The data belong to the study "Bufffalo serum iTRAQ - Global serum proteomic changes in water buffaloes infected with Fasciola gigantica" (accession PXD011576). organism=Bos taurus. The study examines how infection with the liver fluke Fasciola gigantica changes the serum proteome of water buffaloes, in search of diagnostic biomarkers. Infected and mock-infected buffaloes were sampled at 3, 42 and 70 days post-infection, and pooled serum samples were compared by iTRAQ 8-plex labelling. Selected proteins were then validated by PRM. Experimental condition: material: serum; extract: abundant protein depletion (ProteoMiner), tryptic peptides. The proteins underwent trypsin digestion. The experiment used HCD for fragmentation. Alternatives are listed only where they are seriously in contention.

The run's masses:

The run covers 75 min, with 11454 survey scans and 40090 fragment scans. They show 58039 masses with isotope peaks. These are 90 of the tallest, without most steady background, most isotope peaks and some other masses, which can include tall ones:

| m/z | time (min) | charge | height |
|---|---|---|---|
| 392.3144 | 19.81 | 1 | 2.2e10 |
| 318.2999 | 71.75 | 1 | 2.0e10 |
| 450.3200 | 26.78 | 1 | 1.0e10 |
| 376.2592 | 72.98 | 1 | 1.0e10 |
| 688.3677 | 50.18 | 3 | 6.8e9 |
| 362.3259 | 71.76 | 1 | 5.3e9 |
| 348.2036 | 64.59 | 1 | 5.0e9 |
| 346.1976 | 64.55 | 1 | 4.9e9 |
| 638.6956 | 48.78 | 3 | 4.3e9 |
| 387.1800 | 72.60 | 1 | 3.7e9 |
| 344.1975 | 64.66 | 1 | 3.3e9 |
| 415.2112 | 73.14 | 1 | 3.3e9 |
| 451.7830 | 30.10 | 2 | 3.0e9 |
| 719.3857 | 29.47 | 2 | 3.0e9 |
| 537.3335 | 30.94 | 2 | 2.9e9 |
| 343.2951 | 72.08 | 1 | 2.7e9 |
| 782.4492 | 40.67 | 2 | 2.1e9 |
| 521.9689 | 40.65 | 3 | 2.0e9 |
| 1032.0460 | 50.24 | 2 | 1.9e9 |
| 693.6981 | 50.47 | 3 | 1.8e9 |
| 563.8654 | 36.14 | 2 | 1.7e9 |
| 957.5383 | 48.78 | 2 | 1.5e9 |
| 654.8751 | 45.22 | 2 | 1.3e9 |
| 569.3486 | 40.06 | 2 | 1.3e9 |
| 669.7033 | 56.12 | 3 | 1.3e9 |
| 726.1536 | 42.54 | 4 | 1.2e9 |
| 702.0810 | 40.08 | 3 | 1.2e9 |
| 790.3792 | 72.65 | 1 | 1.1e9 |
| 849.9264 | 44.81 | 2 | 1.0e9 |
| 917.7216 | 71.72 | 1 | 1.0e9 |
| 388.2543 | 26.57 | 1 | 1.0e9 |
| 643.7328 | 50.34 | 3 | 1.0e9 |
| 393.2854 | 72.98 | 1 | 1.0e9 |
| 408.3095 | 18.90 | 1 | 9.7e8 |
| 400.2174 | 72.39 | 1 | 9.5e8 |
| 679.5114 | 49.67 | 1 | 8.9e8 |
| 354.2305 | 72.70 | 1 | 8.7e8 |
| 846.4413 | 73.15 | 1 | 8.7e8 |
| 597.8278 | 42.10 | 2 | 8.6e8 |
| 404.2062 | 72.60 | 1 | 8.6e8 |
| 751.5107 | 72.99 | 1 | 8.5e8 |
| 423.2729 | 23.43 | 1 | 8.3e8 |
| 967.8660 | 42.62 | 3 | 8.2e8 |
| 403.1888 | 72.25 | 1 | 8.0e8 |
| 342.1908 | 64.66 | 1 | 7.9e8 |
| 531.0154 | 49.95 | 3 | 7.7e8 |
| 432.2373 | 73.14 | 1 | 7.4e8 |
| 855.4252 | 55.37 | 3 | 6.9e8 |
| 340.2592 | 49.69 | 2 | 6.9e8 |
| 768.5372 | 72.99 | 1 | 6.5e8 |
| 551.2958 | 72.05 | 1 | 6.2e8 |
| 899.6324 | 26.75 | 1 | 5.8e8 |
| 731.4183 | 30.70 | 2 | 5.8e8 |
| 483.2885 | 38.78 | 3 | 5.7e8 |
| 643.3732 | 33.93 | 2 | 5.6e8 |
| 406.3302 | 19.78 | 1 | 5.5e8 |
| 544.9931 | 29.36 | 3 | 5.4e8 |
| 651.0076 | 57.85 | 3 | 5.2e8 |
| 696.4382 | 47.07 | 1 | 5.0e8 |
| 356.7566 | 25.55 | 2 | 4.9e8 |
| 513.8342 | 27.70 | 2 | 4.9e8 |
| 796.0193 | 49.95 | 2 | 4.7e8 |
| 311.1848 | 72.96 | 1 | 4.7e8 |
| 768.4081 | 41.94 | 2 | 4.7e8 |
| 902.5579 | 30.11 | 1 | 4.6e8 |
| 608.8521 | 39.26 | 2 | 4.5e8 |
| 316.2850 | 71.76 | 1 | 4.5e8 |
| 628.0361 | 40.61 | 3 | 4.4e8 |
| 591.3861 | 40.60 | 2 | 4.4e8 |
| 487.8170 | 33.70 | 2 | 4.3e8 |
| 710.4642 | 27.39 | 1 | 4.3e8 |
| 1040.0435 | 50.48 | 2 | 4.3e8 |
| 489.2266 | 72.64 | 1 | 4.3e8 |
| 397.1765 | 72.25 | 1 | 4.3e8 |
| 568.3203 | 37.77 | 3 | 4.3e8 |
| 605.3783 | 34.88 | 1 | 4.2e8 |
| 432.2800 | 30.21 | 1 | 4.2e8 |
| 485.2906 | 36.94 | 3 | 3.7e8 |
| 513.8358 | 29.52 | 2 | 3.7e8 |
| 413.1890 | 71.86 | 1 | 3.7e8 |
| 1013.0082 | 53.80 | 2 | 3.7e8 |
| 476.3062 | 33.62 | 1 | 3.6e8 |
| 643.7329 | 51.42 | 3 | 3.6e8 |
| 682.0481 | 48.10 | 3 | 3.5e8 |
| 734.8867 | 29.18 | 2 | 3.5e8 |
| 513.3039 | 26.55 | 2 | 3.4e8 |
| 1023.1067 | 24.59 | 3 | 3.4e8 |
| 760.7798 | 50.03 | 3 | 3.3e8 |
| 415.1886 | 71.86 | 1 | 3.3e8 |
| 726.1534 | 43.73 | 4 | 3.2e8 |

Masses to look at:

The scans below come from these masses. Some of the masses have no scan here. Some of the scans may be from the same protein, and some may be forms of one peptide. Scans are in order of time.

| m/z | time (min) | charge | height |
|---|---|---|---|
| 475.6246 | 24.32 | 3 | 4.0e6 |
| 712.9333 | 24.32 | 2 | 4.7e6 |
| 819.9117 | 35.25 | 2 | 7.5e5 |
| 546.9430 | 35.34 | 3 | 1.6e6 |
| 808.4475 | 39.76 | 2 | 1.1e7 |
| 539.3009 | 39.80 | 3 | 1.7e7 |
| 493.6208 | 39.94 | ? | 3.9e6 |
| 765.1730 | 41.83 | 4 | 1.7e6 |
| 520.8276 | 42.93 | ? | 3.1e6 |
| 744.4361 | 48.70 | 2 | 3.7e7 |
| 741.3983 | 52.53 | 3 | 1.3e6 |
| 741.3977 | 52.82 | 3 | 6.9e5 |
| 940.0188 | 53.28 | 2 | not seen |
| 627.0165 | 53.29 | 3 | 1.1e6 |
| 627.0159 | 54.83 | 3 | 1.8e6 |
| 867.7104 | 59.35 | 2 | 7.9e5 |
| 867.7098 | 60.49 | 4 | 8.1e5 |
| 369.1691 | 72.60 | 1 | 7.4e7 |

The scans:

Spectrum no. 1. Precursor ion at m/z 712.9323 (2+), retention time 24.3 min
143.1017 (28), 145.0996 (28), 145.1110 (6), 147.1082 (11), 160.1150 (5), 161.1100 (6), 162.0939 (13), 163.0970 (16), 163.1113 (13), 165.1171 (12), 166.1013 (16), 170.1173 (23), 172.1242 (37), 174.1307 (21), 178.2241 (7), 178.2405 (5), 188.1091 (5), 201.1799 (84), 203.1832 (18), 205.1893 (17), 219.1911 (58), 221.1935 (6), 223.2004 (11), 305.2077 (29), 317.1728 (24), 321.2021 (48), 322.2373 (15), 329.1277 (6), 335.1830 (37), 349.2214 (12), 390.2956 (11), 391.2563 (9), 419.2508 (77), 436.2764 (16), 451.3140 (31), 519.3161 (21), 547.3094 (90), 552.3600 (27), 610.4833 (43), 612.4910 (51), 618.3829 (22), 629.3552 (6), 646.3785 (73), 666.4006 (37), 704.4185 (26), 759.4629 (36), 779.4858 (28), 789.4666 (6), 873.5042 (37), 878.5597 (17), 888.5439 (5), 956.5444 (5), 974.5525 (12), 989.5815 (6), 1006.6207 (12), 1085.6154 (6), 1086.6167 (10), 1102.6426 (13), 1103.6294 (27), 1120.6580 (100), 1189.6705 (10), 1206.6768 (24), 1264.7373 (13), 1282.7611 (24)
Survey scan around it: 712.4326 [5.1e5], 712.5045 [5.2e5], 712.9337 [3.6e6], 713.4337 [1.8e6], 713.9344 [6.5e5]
Fragment assignments: 451.31 y_1 +K[+304.2054]; 552.36 y_2 +T; 666.40 y_3 +N; 779.49 y_4 +L; 878.56 y_5 +V; 1006.62 y_6 +Q; 419.25 b_1 +[+304.2054]-N; 547.31 b_2 +Q; 646.38 b_3 +V; 759.46 b_4 +L; 873.50 b_5 +N; 974.55 b_6 +T; 989.58 y_6-17; 629.36 b_3-17; 956.54 b_6-18; 391.26 a_1; 519.32 a_2; 618.38 a_3; 704.42 precursor-17^2; 305.21 tag ion
Call: [+304.2054]-NQVLNTK[+304.2054], 0.99

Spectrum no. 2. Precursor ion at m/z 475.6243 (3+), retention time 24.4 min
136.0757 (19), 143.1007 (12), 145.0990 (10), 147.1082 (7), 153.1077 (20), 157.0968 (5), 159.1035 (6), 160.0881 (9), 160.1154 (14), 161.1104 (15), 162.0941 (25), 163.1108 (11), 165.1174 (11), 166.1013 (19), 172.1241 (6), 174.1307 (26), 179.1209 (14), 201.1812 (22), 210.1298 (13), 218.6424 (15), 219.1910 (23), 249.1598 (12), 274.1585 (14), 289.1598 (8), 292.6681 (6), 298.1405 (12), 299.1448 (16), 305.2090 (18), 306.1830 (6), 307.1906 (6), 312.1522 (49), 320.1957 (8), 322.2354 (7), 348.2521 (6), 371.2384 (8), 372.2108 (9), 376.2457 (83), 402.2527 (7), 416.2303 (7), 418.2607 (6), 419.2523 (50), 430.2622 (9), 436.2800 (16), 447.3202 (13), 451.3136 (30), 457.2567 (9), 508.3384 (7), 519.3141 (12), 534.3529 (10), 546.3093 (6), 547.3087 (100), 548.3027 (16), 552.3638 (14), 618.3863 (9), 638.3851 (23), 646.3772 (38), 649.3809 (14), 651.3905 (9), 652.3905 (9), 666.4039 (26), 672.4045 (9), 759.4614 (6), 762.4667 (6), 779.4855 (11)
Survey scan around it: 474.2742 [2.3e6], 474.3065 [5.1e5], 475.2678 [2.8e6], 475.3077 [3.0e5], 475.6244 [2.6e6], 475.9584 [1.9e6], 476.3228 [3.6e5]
Same neutral mass as scan 1, in a different charge state and at about the same time. The peaks in common include that scan's b_1, b_2, b_3, b_4, y_1, y_2, y_3 and y_4.
Fragment assignments: 451.31 y_1 +K[+304.2054]; 552.36 y_2 +T; 666.40 y_3 +N; 779.49 y_4 +L; 419.25 b_1 +[+304.2054]-N; 547.31 b_2 +Q; 646.38 b_3 +V; 759.46 b_4 +L; 534.35 y_2-18; 649.38 y_3-17; 762.47 y_4-17; 519.31 a_2; 618.39 a_3; 305.21 tag ion
Call: [+304.2054]-NQVLNTK[+304.2054], 0.99

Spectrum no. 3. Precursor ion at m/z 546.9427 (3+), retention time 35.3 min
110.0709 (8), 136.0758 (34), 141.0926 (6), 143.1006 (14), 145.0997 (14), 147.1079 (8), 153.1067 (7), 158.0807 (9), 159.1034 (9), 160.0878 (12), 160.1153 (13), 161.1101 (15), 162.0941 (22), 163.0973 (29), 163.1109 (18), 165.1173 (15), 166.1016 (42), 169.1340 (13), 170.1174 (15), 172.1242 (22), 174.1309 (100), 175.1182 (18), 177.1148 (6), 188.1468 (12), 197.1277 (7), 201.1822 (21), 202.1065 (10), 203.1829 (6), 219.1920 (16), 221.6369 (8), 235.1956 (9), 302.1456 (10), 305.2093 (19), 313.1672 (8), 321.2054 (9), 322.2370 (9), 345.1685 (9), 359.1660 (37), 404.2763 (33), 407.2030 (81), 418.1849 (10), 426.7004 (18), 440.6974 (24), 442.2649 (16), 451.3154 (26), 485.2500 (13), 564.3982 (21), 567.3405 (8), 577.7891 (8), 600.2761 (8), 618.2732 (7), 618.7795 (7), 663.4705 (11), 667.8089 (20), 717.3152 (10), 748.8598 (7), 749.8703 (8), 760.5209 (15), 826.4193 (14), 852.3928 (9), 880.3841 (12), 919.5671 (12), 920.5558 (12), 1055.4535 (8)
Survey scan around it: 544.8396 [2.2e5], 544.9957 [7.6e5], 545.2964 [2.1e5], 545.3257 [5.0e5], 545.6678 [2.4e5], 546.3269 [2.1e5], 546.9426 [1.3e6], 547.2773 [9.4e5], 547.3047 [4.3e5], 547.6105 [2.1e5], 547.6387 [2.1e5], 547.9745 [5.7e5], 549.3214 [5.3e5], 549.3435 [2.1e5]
Fragment assignments: 175.12 y_1 +R; 485.25 y_3 +FY; 600.28 y_4 +D; 407.20 y_6^2 +GR; 618.27 y_10^2; 404.28 b_1 +[+304.2054]-V; 567.34 b_2 +Y; 826.42 b_5 +SGD; 577.79 b_8^2 +GRD; 1055.45 y_9-17; 136.08 immonium Y; 305.21 tag ion; 618.78 y_10^2 isotope
Call: [+304.2054]-VYSGDGRDFYR, 0.99

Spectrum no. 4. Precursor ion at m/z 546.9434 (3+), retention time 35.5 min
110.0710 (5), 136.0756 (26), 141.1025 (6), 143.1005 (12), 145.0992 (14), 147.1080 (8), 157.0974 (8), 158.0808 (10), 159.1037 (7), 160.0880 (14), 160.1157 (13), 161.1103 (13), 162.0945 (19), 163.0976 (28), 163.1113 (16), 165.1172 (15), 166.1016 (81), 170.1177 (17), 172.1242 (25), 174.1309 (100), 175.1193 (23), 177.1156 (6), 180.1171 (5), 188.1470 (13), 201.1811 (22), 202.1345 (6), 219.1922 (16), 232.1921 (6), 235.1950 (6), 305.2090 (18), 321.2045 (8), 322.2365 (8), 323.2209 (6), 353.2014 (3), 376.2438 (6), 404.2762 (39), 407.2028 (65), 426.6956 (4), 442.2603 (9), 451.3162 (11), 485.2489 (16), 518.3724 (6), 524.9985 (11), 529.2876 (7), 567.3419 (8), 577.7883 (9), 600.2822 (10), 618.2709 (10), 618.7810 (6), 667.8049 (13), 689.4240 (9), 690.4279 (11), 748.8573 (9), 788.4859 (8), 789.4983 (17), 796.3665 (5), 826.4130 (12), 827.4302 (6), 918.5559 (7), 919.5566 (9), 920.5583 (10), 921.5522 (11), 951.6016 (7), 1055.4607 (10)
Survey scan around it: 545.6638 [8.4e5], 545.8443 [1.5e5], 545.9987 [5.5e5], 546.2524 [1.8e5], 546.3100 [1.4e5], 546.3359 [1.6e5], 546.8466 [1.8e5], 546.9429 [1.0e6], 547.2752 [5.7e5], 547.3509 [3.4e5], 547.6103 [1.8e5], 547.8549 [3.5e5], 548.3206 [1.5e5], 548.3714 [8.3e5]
The same precursor as scan 3 and at about the same time. The peaks in common include that scan's b_2, b_5, b_8^2, y_1, y_3, y_4, y_6^2 and y_10^2.
Fragment assignments: 175.12 y_1 +R; 485.25 y_3 +FY; 600.28 y_4 +D; 407.20 y_6^2 +GR; 618.27 y_10^2; 404.28 b_1 +[+304.2054]-V; 567.34 b_2 +Y; 826.41 b_5 +SGD; 577.79 b_8^2 +GRD; 796.37 y_6-17; 1055.46 y_9-17; 136.08 immonium Y; 305.21 tag ion
Call: [+304.2054]-VYSGDGRDFYR, 0.99

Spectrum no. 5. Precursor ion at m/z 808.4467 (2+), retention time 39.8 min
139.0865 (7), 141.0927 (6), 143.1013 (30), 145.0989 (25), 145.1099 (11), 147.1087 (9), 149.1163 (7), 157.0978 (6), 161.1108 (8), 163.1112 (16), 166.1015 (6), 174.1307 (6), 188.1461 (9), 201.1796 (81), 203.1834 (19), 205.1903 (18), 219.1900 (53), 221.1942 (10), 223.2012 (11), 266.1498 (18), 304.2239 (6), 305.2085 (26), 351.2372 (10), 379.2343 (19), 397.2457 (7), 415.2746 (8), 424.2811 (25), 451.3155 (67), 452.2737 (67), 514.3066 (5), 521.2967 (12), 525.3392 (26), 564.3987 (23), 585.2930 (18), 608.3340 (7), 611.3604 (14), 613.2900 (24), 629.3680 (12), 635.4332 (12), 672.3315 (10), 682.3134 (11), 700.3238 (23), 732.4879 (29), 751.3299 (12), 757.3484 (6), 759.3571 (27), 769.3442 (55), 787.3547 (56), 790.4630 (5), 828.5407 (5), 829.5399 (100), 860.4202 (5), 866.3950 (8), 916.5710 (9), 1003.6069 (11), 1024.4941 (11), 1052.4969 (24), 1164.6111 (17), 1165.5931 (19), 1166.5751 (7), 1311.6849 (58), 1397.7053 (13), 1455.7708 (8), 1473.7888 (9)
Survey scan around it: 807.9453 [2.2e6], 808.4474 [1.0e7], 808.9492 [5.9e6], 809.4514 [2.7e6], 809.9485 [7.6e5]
Fragment assignments: 451.32 y_1 +K[+304.2054]; 564.40 y_2 +L; 635.43 y_3 +A; 732.49 y_4 +P; 829.54 y_5 +P; 415.27 y_5^2; 916.57 y_6 +S; 1003.61 y_7 +S; 1164.61 y_8 +C[+58.0055]; 452.27 b_1 +[+304.2054]-F; 613.29 b_2 +C[+58.0055]; 700.32 b_3 +S; 787.35 b_4 +S; 1052.50 b_7 +PPA; 682.31 b_3-18; 769.34 b_4-18; 866.40 b_5-18; 424.28 a_1; 585.29 a_2; 672.33 a_3; 759.36 a_4; 266.15 PPA internal; 379.23 PPAL internal; 305.21 tag ion
Call: [+304.2054]-FC[+58.0055]SSPPALK[+304.2054], 0.90

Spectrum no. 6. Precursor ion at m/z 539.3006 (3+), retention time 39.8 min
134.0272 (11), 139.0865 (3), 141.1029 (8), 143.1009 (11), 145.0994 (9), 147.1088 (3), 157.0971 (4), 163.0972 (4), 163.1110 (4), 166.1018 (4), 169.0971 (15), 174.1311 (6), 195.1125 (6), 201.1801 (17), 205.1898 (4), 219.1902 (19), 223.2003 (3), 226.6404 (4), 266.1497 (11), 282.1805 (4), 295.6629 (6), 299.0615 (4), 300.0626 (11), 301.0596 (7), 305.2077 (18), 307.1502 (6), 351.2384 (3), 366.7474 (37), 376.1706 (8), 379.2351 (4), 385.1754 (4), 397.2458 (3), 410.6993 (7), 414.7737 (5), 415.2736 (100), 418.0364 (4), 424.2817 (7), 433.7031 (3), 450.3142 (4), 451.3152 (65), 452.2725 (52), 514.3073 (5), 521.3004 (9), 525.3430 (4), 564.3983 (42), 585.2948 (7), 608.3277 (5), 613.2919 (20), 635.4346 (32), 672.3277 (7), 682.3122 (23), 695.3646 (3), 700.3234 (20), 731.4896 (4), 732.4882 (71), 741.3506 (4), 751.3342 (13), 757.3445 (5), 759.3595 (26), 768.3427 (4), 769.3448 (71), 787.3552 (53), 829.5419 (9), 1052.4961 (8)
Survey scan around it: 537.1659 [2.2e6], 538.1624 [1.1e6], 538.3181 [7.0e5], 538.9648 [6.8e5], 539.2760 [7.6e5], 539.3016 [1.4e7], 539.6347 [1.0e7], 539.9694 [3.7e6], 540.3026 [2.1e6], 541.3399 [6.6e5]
The same neutral mass as scan 5, in a different charge state and at about the same time. Shared peaks include scan 5's b_4, b_7, y_1, y_2, y_3, y_4, y_5 and y_5^2.
Fragment assignments: 451.32 y_1 +K[+304.2054]; 564.40 y_2 +L; 635.43 y_3 +A; 732.49 y_4 +P; 366.75 y_4^2; 829.54 y_5 +P; 415.27 y_5^2; 613.29 b_2 +[+304.2054]-FC[+58.0055]; 700.32 b_3 +S; 787.36 b_4 +S; 1052.50 b_7 +PPA; 682.31 b_3-18; 769.34 b_4-18; 424.28 a_1; 585.29 a_2; 672.33 a_3; 759.36 a_4; 141.10 PA-28 internal; 169.10 PA internal; 195.11 PP internal; 266.15 PPA internal; 282.18 PAL internal
Call: [+304.2054]-FC[+58.0055]SSPPALK[+304.2054], 0.90

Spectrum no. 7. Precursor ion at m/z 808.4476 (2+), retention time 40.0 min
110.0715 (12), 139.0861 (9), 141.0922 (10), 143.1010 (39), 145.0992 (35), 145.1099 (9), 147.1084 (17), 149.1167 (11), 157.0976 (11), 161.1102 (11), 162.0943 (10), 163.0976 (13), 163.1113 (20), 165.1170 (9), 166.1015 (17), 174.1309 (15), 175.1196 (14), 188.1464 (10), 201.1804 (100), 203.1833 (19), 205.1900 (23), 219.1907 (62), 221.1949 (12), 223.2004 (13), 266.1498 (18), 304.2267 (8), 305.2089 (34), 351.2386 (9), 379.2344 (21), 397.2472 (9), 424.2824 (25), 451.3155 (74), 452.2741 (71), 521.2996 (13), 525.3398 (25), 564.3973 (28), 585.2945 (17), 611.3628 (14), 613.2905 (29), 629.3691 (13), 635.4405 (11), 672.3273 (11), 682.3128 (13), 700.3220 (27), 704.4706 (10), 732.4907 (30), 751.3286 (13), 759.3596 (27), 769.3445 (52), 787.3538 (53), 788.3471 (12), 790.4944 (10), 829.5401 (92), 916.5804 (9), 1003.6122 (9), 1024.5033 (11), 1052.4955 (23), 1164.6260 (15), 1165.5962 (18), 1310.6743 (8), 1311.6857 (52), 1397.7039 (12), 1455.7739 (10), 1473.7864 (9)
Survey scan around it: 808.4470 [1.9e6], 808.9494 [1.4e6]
Same neutral mass as scan 6, at another charge and at about the same time. Recurring here: that scan's b_3, b_4, b_7, y_1, y_2, y_3, y_4 and y_5.
Fragment assignments: 451.32 y_1 +K[+304.2054]; 564.40 y_2 +L; 635.44 y_3 +A; 732.49 y_4 +P; 829.54 y_5 +P; 916.58 y_6 +S; 1003.61 y_7 +S; 1164.63 y_8 +C[+58.0055]; 452.27 b_1 +[+304.2054]-F; 613.29 b_2 +C[+58.0055]; 700.32 b_3 +S; 787.35 b_4 +S; 1052.50 b_7 +PPA; 1165.60 b_8 +L; 682.31 b_3-18; 769.34 b_4-18; 424.28 a_1; 585.29 a_2; 672.33 a_3; 759.36 a_4; 1024.50 a_7; 266.15 PPA internal; 379.23 PPAL internal; 305.21 tag ion
Call: [+304.2054]-FC[+58.0055]SSPPALK[+304.2054], 0.90

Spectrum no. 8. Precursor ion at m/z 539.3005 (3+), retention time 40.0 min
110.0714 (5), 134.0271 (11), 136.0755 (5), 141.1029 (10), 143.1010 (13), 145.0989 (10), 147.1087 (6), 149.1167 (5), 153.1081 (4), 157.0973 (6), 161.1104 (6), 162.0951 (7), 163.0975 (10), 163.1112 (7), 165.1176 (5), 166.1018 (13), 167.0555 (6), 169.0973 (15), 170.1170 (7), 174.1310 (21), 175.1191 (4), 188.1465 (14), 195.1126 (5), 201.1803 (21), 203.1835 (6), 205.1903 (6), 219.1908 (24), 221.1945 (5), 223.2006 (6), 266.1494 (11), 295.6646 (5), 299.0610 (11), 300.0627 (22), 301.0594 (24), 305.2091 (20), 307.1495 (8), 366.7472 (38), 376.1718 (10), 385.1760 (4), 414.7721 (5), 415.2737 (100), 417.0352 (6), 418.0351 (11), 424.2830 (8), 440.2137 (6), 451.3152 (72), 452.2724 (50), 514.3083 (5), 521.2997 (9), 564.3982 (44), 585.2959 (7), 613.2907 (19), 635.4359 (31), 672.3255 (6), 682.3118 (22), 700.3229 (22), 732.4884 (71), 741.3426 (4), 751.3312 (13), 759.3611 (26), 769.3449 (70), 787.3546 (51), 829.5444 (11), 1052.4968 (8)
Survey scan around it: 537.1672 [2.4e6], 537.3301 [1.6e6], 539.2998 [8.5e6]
The same precursor as scan 6 and at about the same time. The peaks in common include that scan's b_7, y_1, y_2, y_3, y_4, y_4^2, y_5 and y_5^2.
Fragment assignments: 451.32 y_1 +K[+304.2054]; 564.40 y_2 +L; 635.44 y_3 +A; 732.49 y_4 +P; 366.75 y_4^2; 829.54 y_5 +P; 415.27 y_5^2; 613.29 b_2 +[+304.2054]-FC[+58.0055]; 700.32 b_3 +S; 787.35 b_4 +S; 1052.50 b_7 +PPA; 682.31 b_3-18; 769.34 b_4-18; 424.28 a_1; 585.30 a_2; 672.33 a_3; 759.36 a_4; 141.10 PA-28 internal; 169.10 PA internal; 195.11 PP internal; 266.15 PPA internal; 305.21 tag ion
Call: [+304.2054]-FC[+58.0055]SSPPALK[+304.2054], 0.90

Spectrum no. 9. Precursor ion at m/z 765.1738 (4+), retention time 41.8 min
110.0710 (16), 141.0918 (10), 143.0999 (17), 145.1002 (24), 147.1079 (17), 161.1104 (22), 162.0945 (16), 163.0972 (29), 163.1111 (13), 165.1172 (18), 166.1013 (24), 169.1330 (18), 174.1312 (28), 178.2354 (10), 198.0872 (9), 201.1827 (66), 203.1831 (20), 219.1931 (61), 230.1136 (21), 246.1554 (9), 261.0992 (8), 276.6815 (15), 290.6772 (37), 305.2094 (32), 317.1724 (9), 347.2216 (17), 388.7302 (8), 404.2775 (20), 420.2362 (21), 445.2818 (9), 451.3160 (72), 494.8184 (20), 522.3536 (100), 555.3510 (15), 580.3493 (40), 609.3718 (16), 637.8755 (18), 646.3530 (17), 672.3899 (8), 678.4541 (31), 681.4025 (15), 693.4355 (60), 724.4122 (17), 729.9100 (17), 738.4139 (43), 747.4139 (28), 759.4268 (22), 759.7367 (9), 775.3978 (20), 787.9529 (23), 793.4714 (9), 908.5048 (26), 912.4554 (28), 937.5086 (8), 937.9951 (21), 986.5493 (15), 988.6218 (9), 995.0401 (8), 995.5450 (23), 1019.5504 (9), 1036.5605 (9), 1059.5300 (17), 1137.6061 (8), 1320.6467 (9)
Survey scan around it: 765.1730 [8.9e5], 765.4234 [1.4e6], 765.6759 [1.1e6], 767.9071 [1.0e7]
Fragment assignments: 451.32 y_1 +K[+304.2054]; 522.35 y_2 +A; 1036.56 y_17^2; 580.35 b_2 +[+304.2054]-QF; 759.43 b_4-17
Call: [+304.2054]-QFVPLPVSVSVEFAVAATDC[+58.0055]IAK[+304.2054], 0.50

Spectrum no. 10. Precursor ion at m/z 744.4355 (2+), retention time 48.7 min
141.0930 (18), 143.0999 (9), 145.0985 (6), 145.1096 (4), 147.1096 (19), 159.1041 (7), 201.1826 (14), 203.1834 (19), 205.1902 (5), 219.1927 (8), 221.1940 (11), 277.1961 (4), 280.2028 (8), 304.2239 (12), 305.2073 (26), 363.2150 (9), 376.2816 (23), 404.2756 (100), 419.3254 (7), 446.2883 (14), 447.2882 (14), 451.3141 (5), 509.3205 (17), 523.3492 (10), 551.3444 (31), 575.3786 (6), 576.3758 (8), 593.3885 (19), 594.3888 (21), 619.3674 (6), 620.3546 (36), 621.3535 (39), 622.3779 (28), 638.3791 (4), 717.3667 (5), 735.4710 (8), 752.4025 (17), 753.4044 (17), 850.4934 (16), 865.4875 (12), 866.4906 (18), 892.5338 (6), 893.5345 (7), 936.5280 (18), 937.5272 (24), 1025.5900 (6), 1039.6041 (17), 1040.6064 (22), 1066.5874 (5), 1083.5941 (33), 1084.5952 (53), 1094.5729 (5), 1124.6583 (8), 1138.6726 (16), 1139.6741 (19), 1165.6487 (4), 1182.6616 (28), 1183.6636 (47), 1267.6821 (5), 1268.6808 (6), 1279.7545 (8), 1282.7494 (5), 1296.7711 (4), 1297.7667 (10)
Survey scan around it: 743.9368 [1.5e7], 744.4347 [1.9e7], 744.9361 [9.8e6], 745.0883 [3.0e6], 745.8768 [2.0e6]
Fragment assignments: 451.31 y_1 +K[+304.2054]; 936.53 y_6; 1083.59 y_7 +F; 404.28 b_1 +[+304.2054]-V; 551.34 b_2 +F; 850.49 b_5 +DIA; 619.37 y_3-18; 620.35 y_3-17; 376.28 a_1; 523.35 a_2; 638.38 a_3; 621.35 y_3-17 isotope; 937.53 y_6 isotope; 1084.60 y_7 isotope
Call: [+304.2054]-VFDIAGEK[+304.2054] with an M+1 precursor, 0.95

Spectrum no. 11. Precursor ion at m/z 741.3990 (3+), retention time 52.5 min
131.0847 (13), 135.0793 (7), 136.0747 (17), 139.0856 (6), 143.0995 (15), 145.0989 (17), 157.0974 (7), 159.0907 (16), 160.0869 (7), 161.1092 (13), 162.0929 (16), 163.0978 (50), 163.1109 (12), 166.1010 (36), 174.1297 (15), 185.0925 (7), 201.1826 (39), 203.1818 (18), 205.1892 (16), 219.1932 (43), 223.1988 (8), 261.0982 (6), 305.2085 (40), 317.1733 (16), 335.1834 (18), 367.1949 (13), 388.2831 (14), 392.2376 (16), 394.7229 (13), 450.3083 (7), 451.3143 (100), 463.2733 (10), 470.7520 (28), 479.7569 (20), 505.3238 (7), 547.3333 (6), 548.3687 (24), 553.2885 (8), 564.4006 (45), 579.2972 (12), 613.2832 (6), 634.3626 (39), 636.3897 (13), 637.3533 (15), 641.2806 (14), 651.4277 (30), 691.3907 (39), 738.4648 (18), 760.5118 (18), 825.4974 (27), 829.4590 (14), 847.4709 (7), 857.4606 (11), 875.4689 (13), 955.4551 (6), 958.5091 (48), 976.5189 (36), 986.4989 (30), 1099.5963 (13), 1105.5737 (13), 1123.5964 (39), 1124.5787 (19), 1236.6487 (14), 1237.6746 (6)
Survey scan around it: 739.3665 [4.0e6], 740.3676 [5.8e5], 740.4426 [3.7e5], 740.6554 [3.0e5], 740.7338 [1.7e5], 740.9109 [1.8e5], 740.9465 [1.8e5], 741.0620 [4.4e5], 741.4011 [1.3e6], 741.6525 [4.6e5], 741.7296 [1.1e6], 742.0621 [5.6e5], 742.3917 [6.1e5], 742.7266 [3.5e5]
Fragment assignments: 451.31 y_1 +K[+304.2054]; 564.40 y_2 +L; 651.43 y_3 +S; 738.46 y_4 +S; 825.50 y_5 +S; 986.50 y_6 +C[+58.0055]; 1099.60 y_7 +L; 392.24 b_1 +[+304.2054]-S; 505.32 b_2 +L; 634.36 b_3 +E; 691.39 b_4 +G; 875.47 b_6 +PS; 976.52 b_7 +T; 1123.60 b_8 +F; 1236.65 b_9 +L; 857.46 b_6-18; 958.51 b_7-18; 1105.57 b_8-18; 847.47 a_6; 157.10 PS-28 internal; 185.09 PS internal; 305.21 tag ion
Call: [+304.2054]-SLEGPSTFLC[+58.0055]SSSLK[+304.2054], 0.90

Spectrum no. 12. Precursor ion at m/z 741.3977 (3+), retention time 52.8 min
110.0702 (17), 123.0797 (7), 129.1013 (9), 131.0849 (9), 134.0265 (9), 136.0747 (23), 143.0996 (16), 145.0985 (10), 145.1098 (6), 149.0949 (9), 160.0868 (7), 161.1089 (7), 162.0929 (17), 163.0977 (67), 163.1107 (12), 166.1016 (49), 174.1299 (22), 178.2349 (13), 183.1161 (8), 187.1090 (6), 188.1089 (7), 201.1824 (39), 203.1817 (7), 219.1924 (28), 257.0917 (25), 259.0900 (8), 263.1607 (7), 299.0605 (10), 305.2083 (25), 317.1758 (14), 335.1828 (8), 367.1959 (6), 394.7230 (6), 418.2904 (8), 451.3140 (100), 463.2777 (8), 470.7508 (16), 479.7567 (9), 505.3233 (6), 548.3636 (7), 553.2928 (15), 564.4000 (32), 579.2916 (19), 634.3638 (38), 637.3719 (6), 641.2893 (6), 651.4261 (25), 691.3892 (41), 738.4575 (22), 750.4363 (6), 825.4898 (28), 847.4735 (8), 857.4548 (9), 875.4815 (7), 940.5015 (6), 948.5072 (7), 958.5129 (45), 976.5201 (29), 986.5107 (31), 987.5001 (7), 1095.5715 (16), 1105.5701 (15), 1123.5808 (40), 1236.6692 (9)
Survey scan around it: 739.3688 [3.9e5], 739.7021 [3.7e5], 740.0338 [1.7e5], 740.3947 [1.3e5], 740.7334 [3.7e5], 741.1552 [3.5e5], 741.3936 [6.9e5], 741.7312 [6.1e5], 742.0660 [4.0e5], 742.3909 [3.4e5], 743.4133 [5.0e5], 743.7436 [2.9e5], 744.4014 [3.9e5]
Same precursor as scan 11 and at about the same time. Shared peaks include that scan's b_8, b_9, y_1, y_2, y_3, y_4, y_5 and y_6.
Fragment assignments: 451.31 y_1 +K[+304.2054]; 564.40 y_2 +L; 651.43 y_3 +S; 738.46 y_4 +S; 825.49 y_5 +S; 986.51 y_6 +C[+58.0055]; 505.32 b_2 +[+304.2054]-SL; 634.36 b_3 +E; 691.39 b_4 +G; 875.48 b_6 +PS; 976.52 b_7 +T; 1123.58 b_8 +F; 1236.67 b_9 +L; 857.45 b_6-18; 958.51 b_7-18; 1105.57 b_8-18; 847.47 a_6; 305.21 tag ion
Call: [+304.2054]-SLEGPSTFLC[+58.0055]SSSLK[+304.2054], 0.90

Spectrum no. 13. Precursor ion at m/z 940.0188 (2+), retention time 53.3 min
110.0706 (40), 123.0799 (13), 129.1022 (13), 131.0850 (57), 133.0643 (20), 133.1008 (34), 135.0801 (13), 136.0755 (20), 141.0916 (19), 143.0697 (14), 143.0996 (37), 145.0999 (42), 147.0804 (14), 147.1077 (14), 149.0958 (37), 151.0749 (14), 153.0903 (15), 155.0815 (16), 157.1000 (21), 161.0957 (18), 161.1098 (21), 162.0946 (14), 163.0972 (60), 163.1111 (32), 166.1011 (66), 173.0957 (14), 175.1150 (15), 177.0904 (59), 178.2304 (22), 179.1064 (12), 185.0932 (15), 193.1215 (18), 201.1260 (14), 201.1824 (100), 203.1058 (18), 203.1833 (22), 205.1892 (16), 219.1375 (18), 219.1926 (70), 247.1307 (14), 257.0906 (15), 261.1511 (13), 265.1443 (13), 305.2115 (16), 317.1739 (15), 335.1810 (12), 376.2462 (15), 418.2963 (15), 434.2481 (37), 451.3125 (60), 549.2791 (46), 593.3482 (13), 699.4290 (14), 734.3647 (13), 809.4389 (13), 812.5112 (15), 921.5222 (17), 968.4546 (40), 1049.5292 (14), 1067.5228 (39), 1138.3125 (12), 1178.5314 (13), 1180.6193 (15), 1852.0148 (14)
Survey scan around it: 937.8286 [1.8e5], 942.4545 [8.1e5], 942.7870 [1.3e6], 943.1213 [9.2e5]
Fragment assignments: 451.31 y_1 +K[+304.2054]; 699.43 y_3 +FT; 812.51 y_4 +L; 434.25 b_1 +[+304.2054]-Q[+0.9840]; 549.28 b_2 +D; 734.36 b_4 +GQ; 968.45 b_6 +FS; 1067.52 b_7 +V; 1180.62 b_8 +L; 305.21 tag ion
Call: [+304.2054]-Q[+0.9840]DGQFSVLFTK[+304.2054], 0.99

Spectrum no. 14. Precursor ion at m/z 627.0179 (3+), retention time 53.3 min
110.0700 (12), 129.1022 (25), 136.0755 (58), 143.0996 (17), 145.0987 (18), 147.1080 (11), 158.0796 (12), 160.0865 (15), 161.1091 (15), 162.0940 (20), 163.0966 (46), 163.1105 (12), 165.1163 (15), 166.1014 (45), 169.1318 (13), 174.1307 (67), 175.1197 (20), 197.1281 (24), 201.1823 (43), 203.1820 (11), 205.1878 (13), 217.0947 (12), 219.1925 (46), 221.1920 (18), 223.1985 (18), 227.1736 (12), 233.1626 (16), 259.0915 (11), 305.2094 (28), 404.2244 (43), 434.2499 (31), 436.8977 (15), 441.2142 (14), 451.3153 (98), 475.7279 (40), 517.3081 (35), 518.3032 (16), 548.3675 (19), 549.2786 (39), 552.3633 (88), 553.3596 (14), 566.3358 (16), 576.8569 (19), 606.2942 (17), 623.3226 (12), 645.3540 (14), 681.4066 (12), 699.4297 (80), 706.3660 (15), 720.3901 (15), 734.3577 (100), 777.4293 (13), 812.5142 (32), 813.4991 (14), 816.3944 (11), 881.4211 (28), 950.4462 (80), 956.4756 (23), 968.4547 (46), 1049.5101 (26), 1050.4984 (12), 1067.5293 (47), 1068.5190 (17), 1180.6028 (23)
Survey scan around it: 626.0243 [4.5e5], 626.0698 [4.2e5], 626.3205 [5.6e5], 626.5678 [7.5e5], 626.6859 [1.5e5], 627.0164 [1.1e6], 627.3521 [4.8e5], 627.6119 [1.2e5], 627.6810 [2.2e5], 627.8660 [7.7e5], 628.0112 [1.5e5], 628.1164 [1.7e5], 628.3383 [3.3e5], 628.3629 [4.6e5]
The same neutral mass as scan 13, in a different charge state and at about the same time. The peaks in common include that scan's b_2, b_4, b_6, b_7, b_8, y_1, y_3 and y_4.
Fragment assignments: 451.32 y_1 +K[+304.2054]; 552.36 y_2 +T; 699.43 y_3 +F; 812.51 y_4 +L; 434.25 b_1 +[+304.2054]-Q[+0.9840]; 549.28 b_2 +D; 606.29 b_3 +G; 734.36 b_4 +Q; 881.42 b_5 +F; 968.45 b_6 +S; 1067.53 b_7 +V; 1180.60 b_8 +L; 950.45 b_6-18; 1049.51 b_7-18; 1050.50 b_7-17; 706.37 a_4; 305.21 tag ion
Call: [+304.2054]-Q[+0.9840]DGQFSVLFTK[+304.2054], 0.99

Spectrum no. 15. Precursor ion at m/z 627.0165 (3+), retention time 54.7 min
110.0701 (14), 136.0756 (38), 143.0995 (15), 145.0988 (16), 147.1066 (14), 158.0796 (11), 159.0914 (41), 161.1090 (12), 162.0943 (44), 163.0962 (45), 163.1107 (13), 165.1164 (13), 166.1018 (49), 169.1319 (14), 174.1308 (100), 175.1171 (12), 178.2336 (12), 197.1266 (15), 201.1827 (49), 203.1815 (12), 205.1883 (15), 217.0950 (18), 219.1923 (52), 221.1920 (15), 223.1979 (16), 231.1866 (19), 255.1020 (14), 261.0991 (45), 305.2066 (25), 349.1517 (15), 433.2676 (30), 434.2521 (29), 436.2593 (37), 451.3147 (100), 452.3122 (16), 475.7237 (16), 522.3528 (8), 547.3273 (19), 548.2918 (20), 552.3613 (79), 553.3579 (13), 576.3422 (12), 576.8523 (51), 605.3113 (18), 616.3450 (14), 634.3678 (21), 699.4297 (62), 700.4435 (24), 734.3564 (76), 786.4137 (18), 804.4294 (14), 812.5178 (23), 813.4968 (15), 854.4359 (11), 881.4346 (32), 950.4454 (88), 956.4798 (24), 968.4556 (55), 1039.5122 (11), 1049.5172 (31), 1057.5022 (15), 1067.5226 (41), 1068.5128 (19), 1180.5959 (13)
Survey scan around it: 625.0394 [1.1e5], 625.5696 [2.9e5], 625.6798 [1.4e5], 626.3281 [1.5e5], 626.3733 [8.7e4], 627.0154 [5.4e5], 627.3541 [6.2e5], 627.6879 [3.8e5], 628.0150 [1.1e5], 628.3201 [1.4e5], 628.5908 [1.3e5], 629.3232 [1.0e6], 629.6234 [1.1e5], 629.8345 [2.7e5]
The same precursor as scan 14. A modification may sit on another residue here, which would move the fragments between the two sites. The peaks in common include that scan's b_4, b_6, b_7, b_8, y_1, y_2, y_3 and y_4.
Fragment assignments: 451.31 y_1 +K[+304.2054]; 552.36 y_2 +T; 699.43 y_3 +F; 812.52 y_4 +L; 433.27 b_1 +[+304.2054]-Q; 548.29 b_2 +D; 605.31 b_3 +G; 734.36 b_4 +Q[+0.9840]; 968.46 b_6 +FS; 1067.52 b_7 +V; 1180.60 b_8 +L; 950.45 b_6-18; 1049.52 b_7-18
Call: [+304.2054]-QDGQ[+0.9840]FSVLFTK[+304.2054], 0.99

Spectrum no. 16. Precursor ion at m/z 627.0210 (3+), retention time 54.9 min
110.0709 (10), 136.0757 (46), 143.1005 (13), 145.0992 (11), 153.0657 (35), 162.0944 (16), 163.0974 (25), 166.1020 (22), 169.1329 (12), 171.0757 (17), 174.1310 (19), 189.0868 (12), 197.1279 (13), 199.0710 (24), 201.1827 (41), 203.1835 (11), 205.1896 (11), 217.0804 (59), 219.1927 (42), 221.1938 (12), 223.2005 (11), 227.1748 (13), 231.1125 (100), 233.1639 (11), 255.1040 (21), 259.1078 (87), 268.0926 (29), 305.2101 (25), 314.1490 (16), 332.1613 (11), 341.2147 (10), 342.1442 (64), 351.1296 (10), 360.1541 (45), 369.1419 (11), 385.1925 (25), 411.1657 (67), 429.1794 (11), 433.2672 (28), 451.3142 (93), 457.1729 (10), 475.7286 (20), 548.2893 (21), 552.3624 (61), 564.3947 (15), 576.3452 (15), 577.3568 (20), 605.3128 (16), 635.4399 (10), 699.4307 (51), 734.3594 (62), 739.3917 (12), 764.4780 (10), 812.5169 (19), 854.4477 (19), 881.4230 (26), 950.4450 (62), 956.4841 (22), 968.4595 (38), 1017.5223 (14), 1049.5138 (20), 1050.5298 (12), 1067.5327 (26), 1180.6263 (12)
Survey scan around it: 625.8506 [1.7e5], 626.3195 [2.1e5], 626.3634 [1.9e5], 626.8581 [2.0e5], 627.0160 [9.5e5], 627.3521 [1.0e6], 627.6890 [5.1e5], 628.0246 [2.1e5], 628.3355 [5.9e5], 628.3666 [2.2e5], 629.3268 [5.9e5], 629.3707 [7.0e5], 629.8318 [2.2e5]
Same precursor as scan 14, but 2 min later. A modification may sit on another residue here, which would move the fragments between the two sites. Recurring here: that scan's b_5, b_6, b_7, b_8, y_1, y_2, y_3 and y_4.
Fragment assignments: 451.31 y_1 +K[+304.2054]; 552.36 y_2 +T; 699.43 y_3 +F; 812.52 y_4 +L; 433.27 b_1 +[+304.2054]-Q; 548.29 b_2 +D; 605.31 b_3 +G; 734.36 b_4 +Q[+0.9840]; 881.42 b_5 +F; 968.46 b_6 +S; 1067.53 b_7 +V; 1180.63 b_8 +L; 341.21 y_3-18^2; 950.45 b_6-18; 1049.51 b_7-18; 305.21 tag ion
Call: [+304.2054]-QDGQ[+0.9840]FSVLFTK[+304.2054], 0.99

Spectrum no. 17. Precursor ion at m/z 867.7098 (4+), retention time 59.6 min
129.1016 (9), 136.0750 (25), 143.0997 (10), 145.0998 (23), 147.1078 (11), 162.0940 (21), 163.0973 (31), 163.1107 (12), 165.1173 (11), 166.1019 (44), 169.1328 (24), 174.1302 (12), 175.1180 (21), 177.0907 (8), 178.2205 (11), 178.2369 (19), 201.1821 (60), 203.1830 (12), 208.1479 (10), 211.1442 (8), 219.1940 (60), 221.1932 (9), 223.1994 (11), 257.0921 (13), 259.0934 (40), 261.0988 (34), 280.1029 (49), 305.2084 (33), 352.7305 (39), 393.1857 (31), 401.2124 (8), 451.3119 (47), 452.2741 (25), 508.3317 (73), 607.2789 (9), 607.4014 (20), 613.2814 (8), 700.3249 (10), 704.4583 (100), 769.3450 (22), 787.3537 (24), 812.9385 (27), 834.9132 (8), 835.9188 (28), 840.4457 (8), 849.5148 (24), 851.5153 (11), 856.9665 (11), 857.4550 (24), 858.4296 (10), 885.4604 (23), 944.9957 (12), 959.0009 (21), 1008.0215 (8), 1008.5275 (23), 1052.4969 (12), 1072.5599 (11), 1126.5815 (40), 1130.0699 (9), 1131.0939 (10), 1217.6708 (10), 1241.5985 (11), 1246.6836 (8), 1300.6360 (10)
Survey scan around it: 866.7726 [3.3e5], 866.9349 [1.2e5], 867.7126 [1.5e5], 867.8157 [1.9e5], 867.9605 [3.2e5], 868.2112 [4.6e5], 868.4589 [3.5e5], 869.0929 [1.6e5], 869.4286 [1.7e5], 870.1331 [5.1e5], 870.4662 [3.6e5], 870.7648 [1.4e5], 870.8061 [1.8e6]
Relative to scan 7, the neutral mass is about 1851.93 Da heavier. The peaks in common include that scan's b_1, b_2, b_3, b_4, b_7 and y_1.
Fragment assignments: 451.31 y_1 +K[+304.2054]; 508.33 y_2 +G; 607.40 y_3 +V; 704.46 y_4 +P; 352.73 y_4^2; 851.52 y_5 +F; 452.27 b_1 +[+304.2054]-F; 613.28 b_2 +C[+58.0055]; 700.32 b_3 +S; 787.35 b_4 +S; 1052.50 b_7 +PPA; 856.97 b_10^2 +LK[+304.2054]D; 885.46 b_11^2 +G; 959.00 b_12^2 +F; 1008.53 b_13^2 +V; 1072.56 b_14^2 +Q; 1130.07 b_15^2 +D; 769.35 b_4-18; 1300.64 b_19-17^2; 401.21 FPVG internal; 305.21 tag ion
Call: [+304.2054]-FC[+58.0055]SSPPALK[+304.2054]DGFVQDEGATFPVGK[+304.2054], 0.90

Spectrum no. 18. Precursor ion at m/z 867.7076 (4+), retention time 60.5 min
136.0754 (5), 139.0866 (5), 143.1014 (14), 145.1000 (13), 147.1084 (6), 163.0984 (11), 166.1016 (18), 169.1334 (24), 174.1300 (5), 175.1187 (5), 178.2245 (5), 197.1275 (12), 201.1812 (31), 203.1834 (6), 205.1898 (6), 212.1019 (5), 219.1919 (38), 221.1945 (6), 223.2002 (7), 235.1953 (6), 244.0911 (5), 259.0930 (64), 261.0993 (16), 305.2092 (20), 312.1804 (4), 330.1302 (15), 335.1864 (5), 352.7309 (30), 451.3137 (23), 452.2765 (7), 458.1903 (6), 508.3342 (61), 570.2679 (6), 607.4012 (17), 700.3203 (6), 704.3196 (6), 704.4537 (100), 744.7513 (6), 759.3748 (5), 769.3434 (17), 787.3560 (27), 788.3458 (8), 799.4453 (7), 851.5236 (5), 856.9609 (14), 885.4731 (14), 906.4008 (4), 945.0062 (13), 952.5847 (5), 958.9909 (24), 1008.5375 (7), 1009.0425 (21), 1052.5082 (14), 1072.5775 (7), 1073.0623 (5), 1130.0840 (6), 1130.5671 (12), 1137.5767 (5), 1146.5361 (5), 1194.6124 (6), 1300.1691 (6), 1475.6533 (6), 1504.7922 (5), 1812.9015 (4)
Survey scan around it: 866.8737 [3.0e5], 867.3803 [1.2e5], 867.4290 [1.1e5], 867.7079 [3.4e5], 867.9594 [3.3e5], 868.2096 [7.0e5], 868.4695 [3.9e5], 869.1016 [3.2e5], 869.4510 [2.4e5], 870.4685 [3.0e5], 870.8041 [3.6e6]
Same precursor as scan 17. Shared peaks include scan 17's b_14^2, b_15^2, y_1, y_2, y_3, y_4, y_4^2 and y_5.
Fragment assignments: 451.31 y_1 +K[+304.2054]; 508.33 y_2 +G; 607.40 y_3 +V; 704.45 y_4 +P; 352.73 y_4^2; 851.52 y_5 +F; 952.58 y_6 +T; 452.28 b_1 +[+304.2054]-F; 700.32 b_3 +C[+58.0055]S; 787.36 b_4 +S; 1052.51 b_7 +PPA; 799.45 b_9^2 +LK[+304.2054]; 856.96 b_10^2 +D; 885.47 b_11^2 +G; 958.99 b_12^2 +F; 1008.54 b_13^2 +V; 1072.58 b_14^2 +Q; 1130.08 b_15^2 +D; 1194.61 b_16^2 +E; 769.34 b_4-18; 1300.17 b_19-18^2; 169.13 PV-28 internal; 197.13 PV internal; 244.09 QD internal; 305.21 tag ion
Call: [+304.2054]-FC[+58.0055]SSPPALK[+304.2054]DGFVQDEGATFPVGK[+304.2054], 0.90

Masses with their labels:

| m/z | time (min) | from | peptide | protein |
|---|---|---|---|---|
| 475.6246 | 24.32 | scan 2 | [+304.2054]-NQVLNTK[+304.2054] | C7 |
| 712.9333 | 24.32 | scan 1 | [+304.2054]-NQVLNTK[+304.2054] | C7 |
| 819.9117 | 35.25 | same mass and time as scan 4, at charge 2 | [+304.2054]-VYSGDGRDFYR | C7 |
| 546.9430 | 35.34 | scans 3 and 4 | [+304.2054]-VYSGDGRDFYR | C7 |
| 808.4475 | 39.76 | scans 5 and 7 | [+304.2054]-FC[+58.0055]SSPPALK[+304.2054] | C7 |
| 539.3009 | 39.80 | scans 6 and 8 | [+304.2054]-FC[+58.0055]SSPPALK[+304.2054] | C7 |
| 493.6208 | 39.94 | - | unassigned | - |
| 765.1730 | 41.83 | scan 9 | [+304.2054]-QFVPLPVSVSVEFAVAATDC[+58.0055]IAK[+304.2054] (only a guess) | AHSG, if the peptide is right |
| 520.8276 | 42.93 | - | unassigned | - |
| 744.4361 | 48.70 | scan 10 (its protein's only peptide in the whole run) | [+304.2054]-VFDIAGEK[+304.2054] with an M+1 precursor | BCNT2 (rests on one peptide) |
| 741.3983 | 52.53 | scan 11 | [+304.2054]-SLEGPSTFLC[+58.0055]SSSLK[+304.2054] | C7 |
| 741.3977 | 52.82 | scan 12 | [+304.2054]-SLEGPSTFLC[+58.0055]SSSLK[+304.2054] | C7 |
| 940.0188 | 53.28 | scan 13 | [+304.2054]-Q[+0.9840]DGQFSVLFTK[+304.2054] | AHSG |
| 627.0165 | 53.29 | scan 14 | [+304.2054]-Q[+0.9840]DGQFSVLFTK[+304.2054] | AHSG |
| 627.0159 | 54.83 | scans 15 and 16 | [+304.2054]-QDGQ[+0.9840]FSVLFTK[+304.2054] | AHSG |
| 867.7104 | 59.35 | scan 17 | [+304.2054]-FC[+58.0055]SSPPALK[+304.2054]DGFVQDEGATFPVGK[+304.2054] | C7 |
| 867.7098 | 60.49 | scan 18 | [+304.2054]-FC[+58.0055]SSPPALK[+304.2054]DGFVQDEGATFPVGK[+304.2054] | C7 |
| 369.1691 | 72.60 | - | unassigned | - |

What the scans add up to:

- Scans 1, 2, 3, 4, 5, 6, 7, 8, 11, 12, 17 and 18: 5 peptides of Complement component C7 (C7, Q29RQ1, Bos taurus). These scans cover residues 153-159, 168-178, 570-593 and 664-678 of its 843 residues.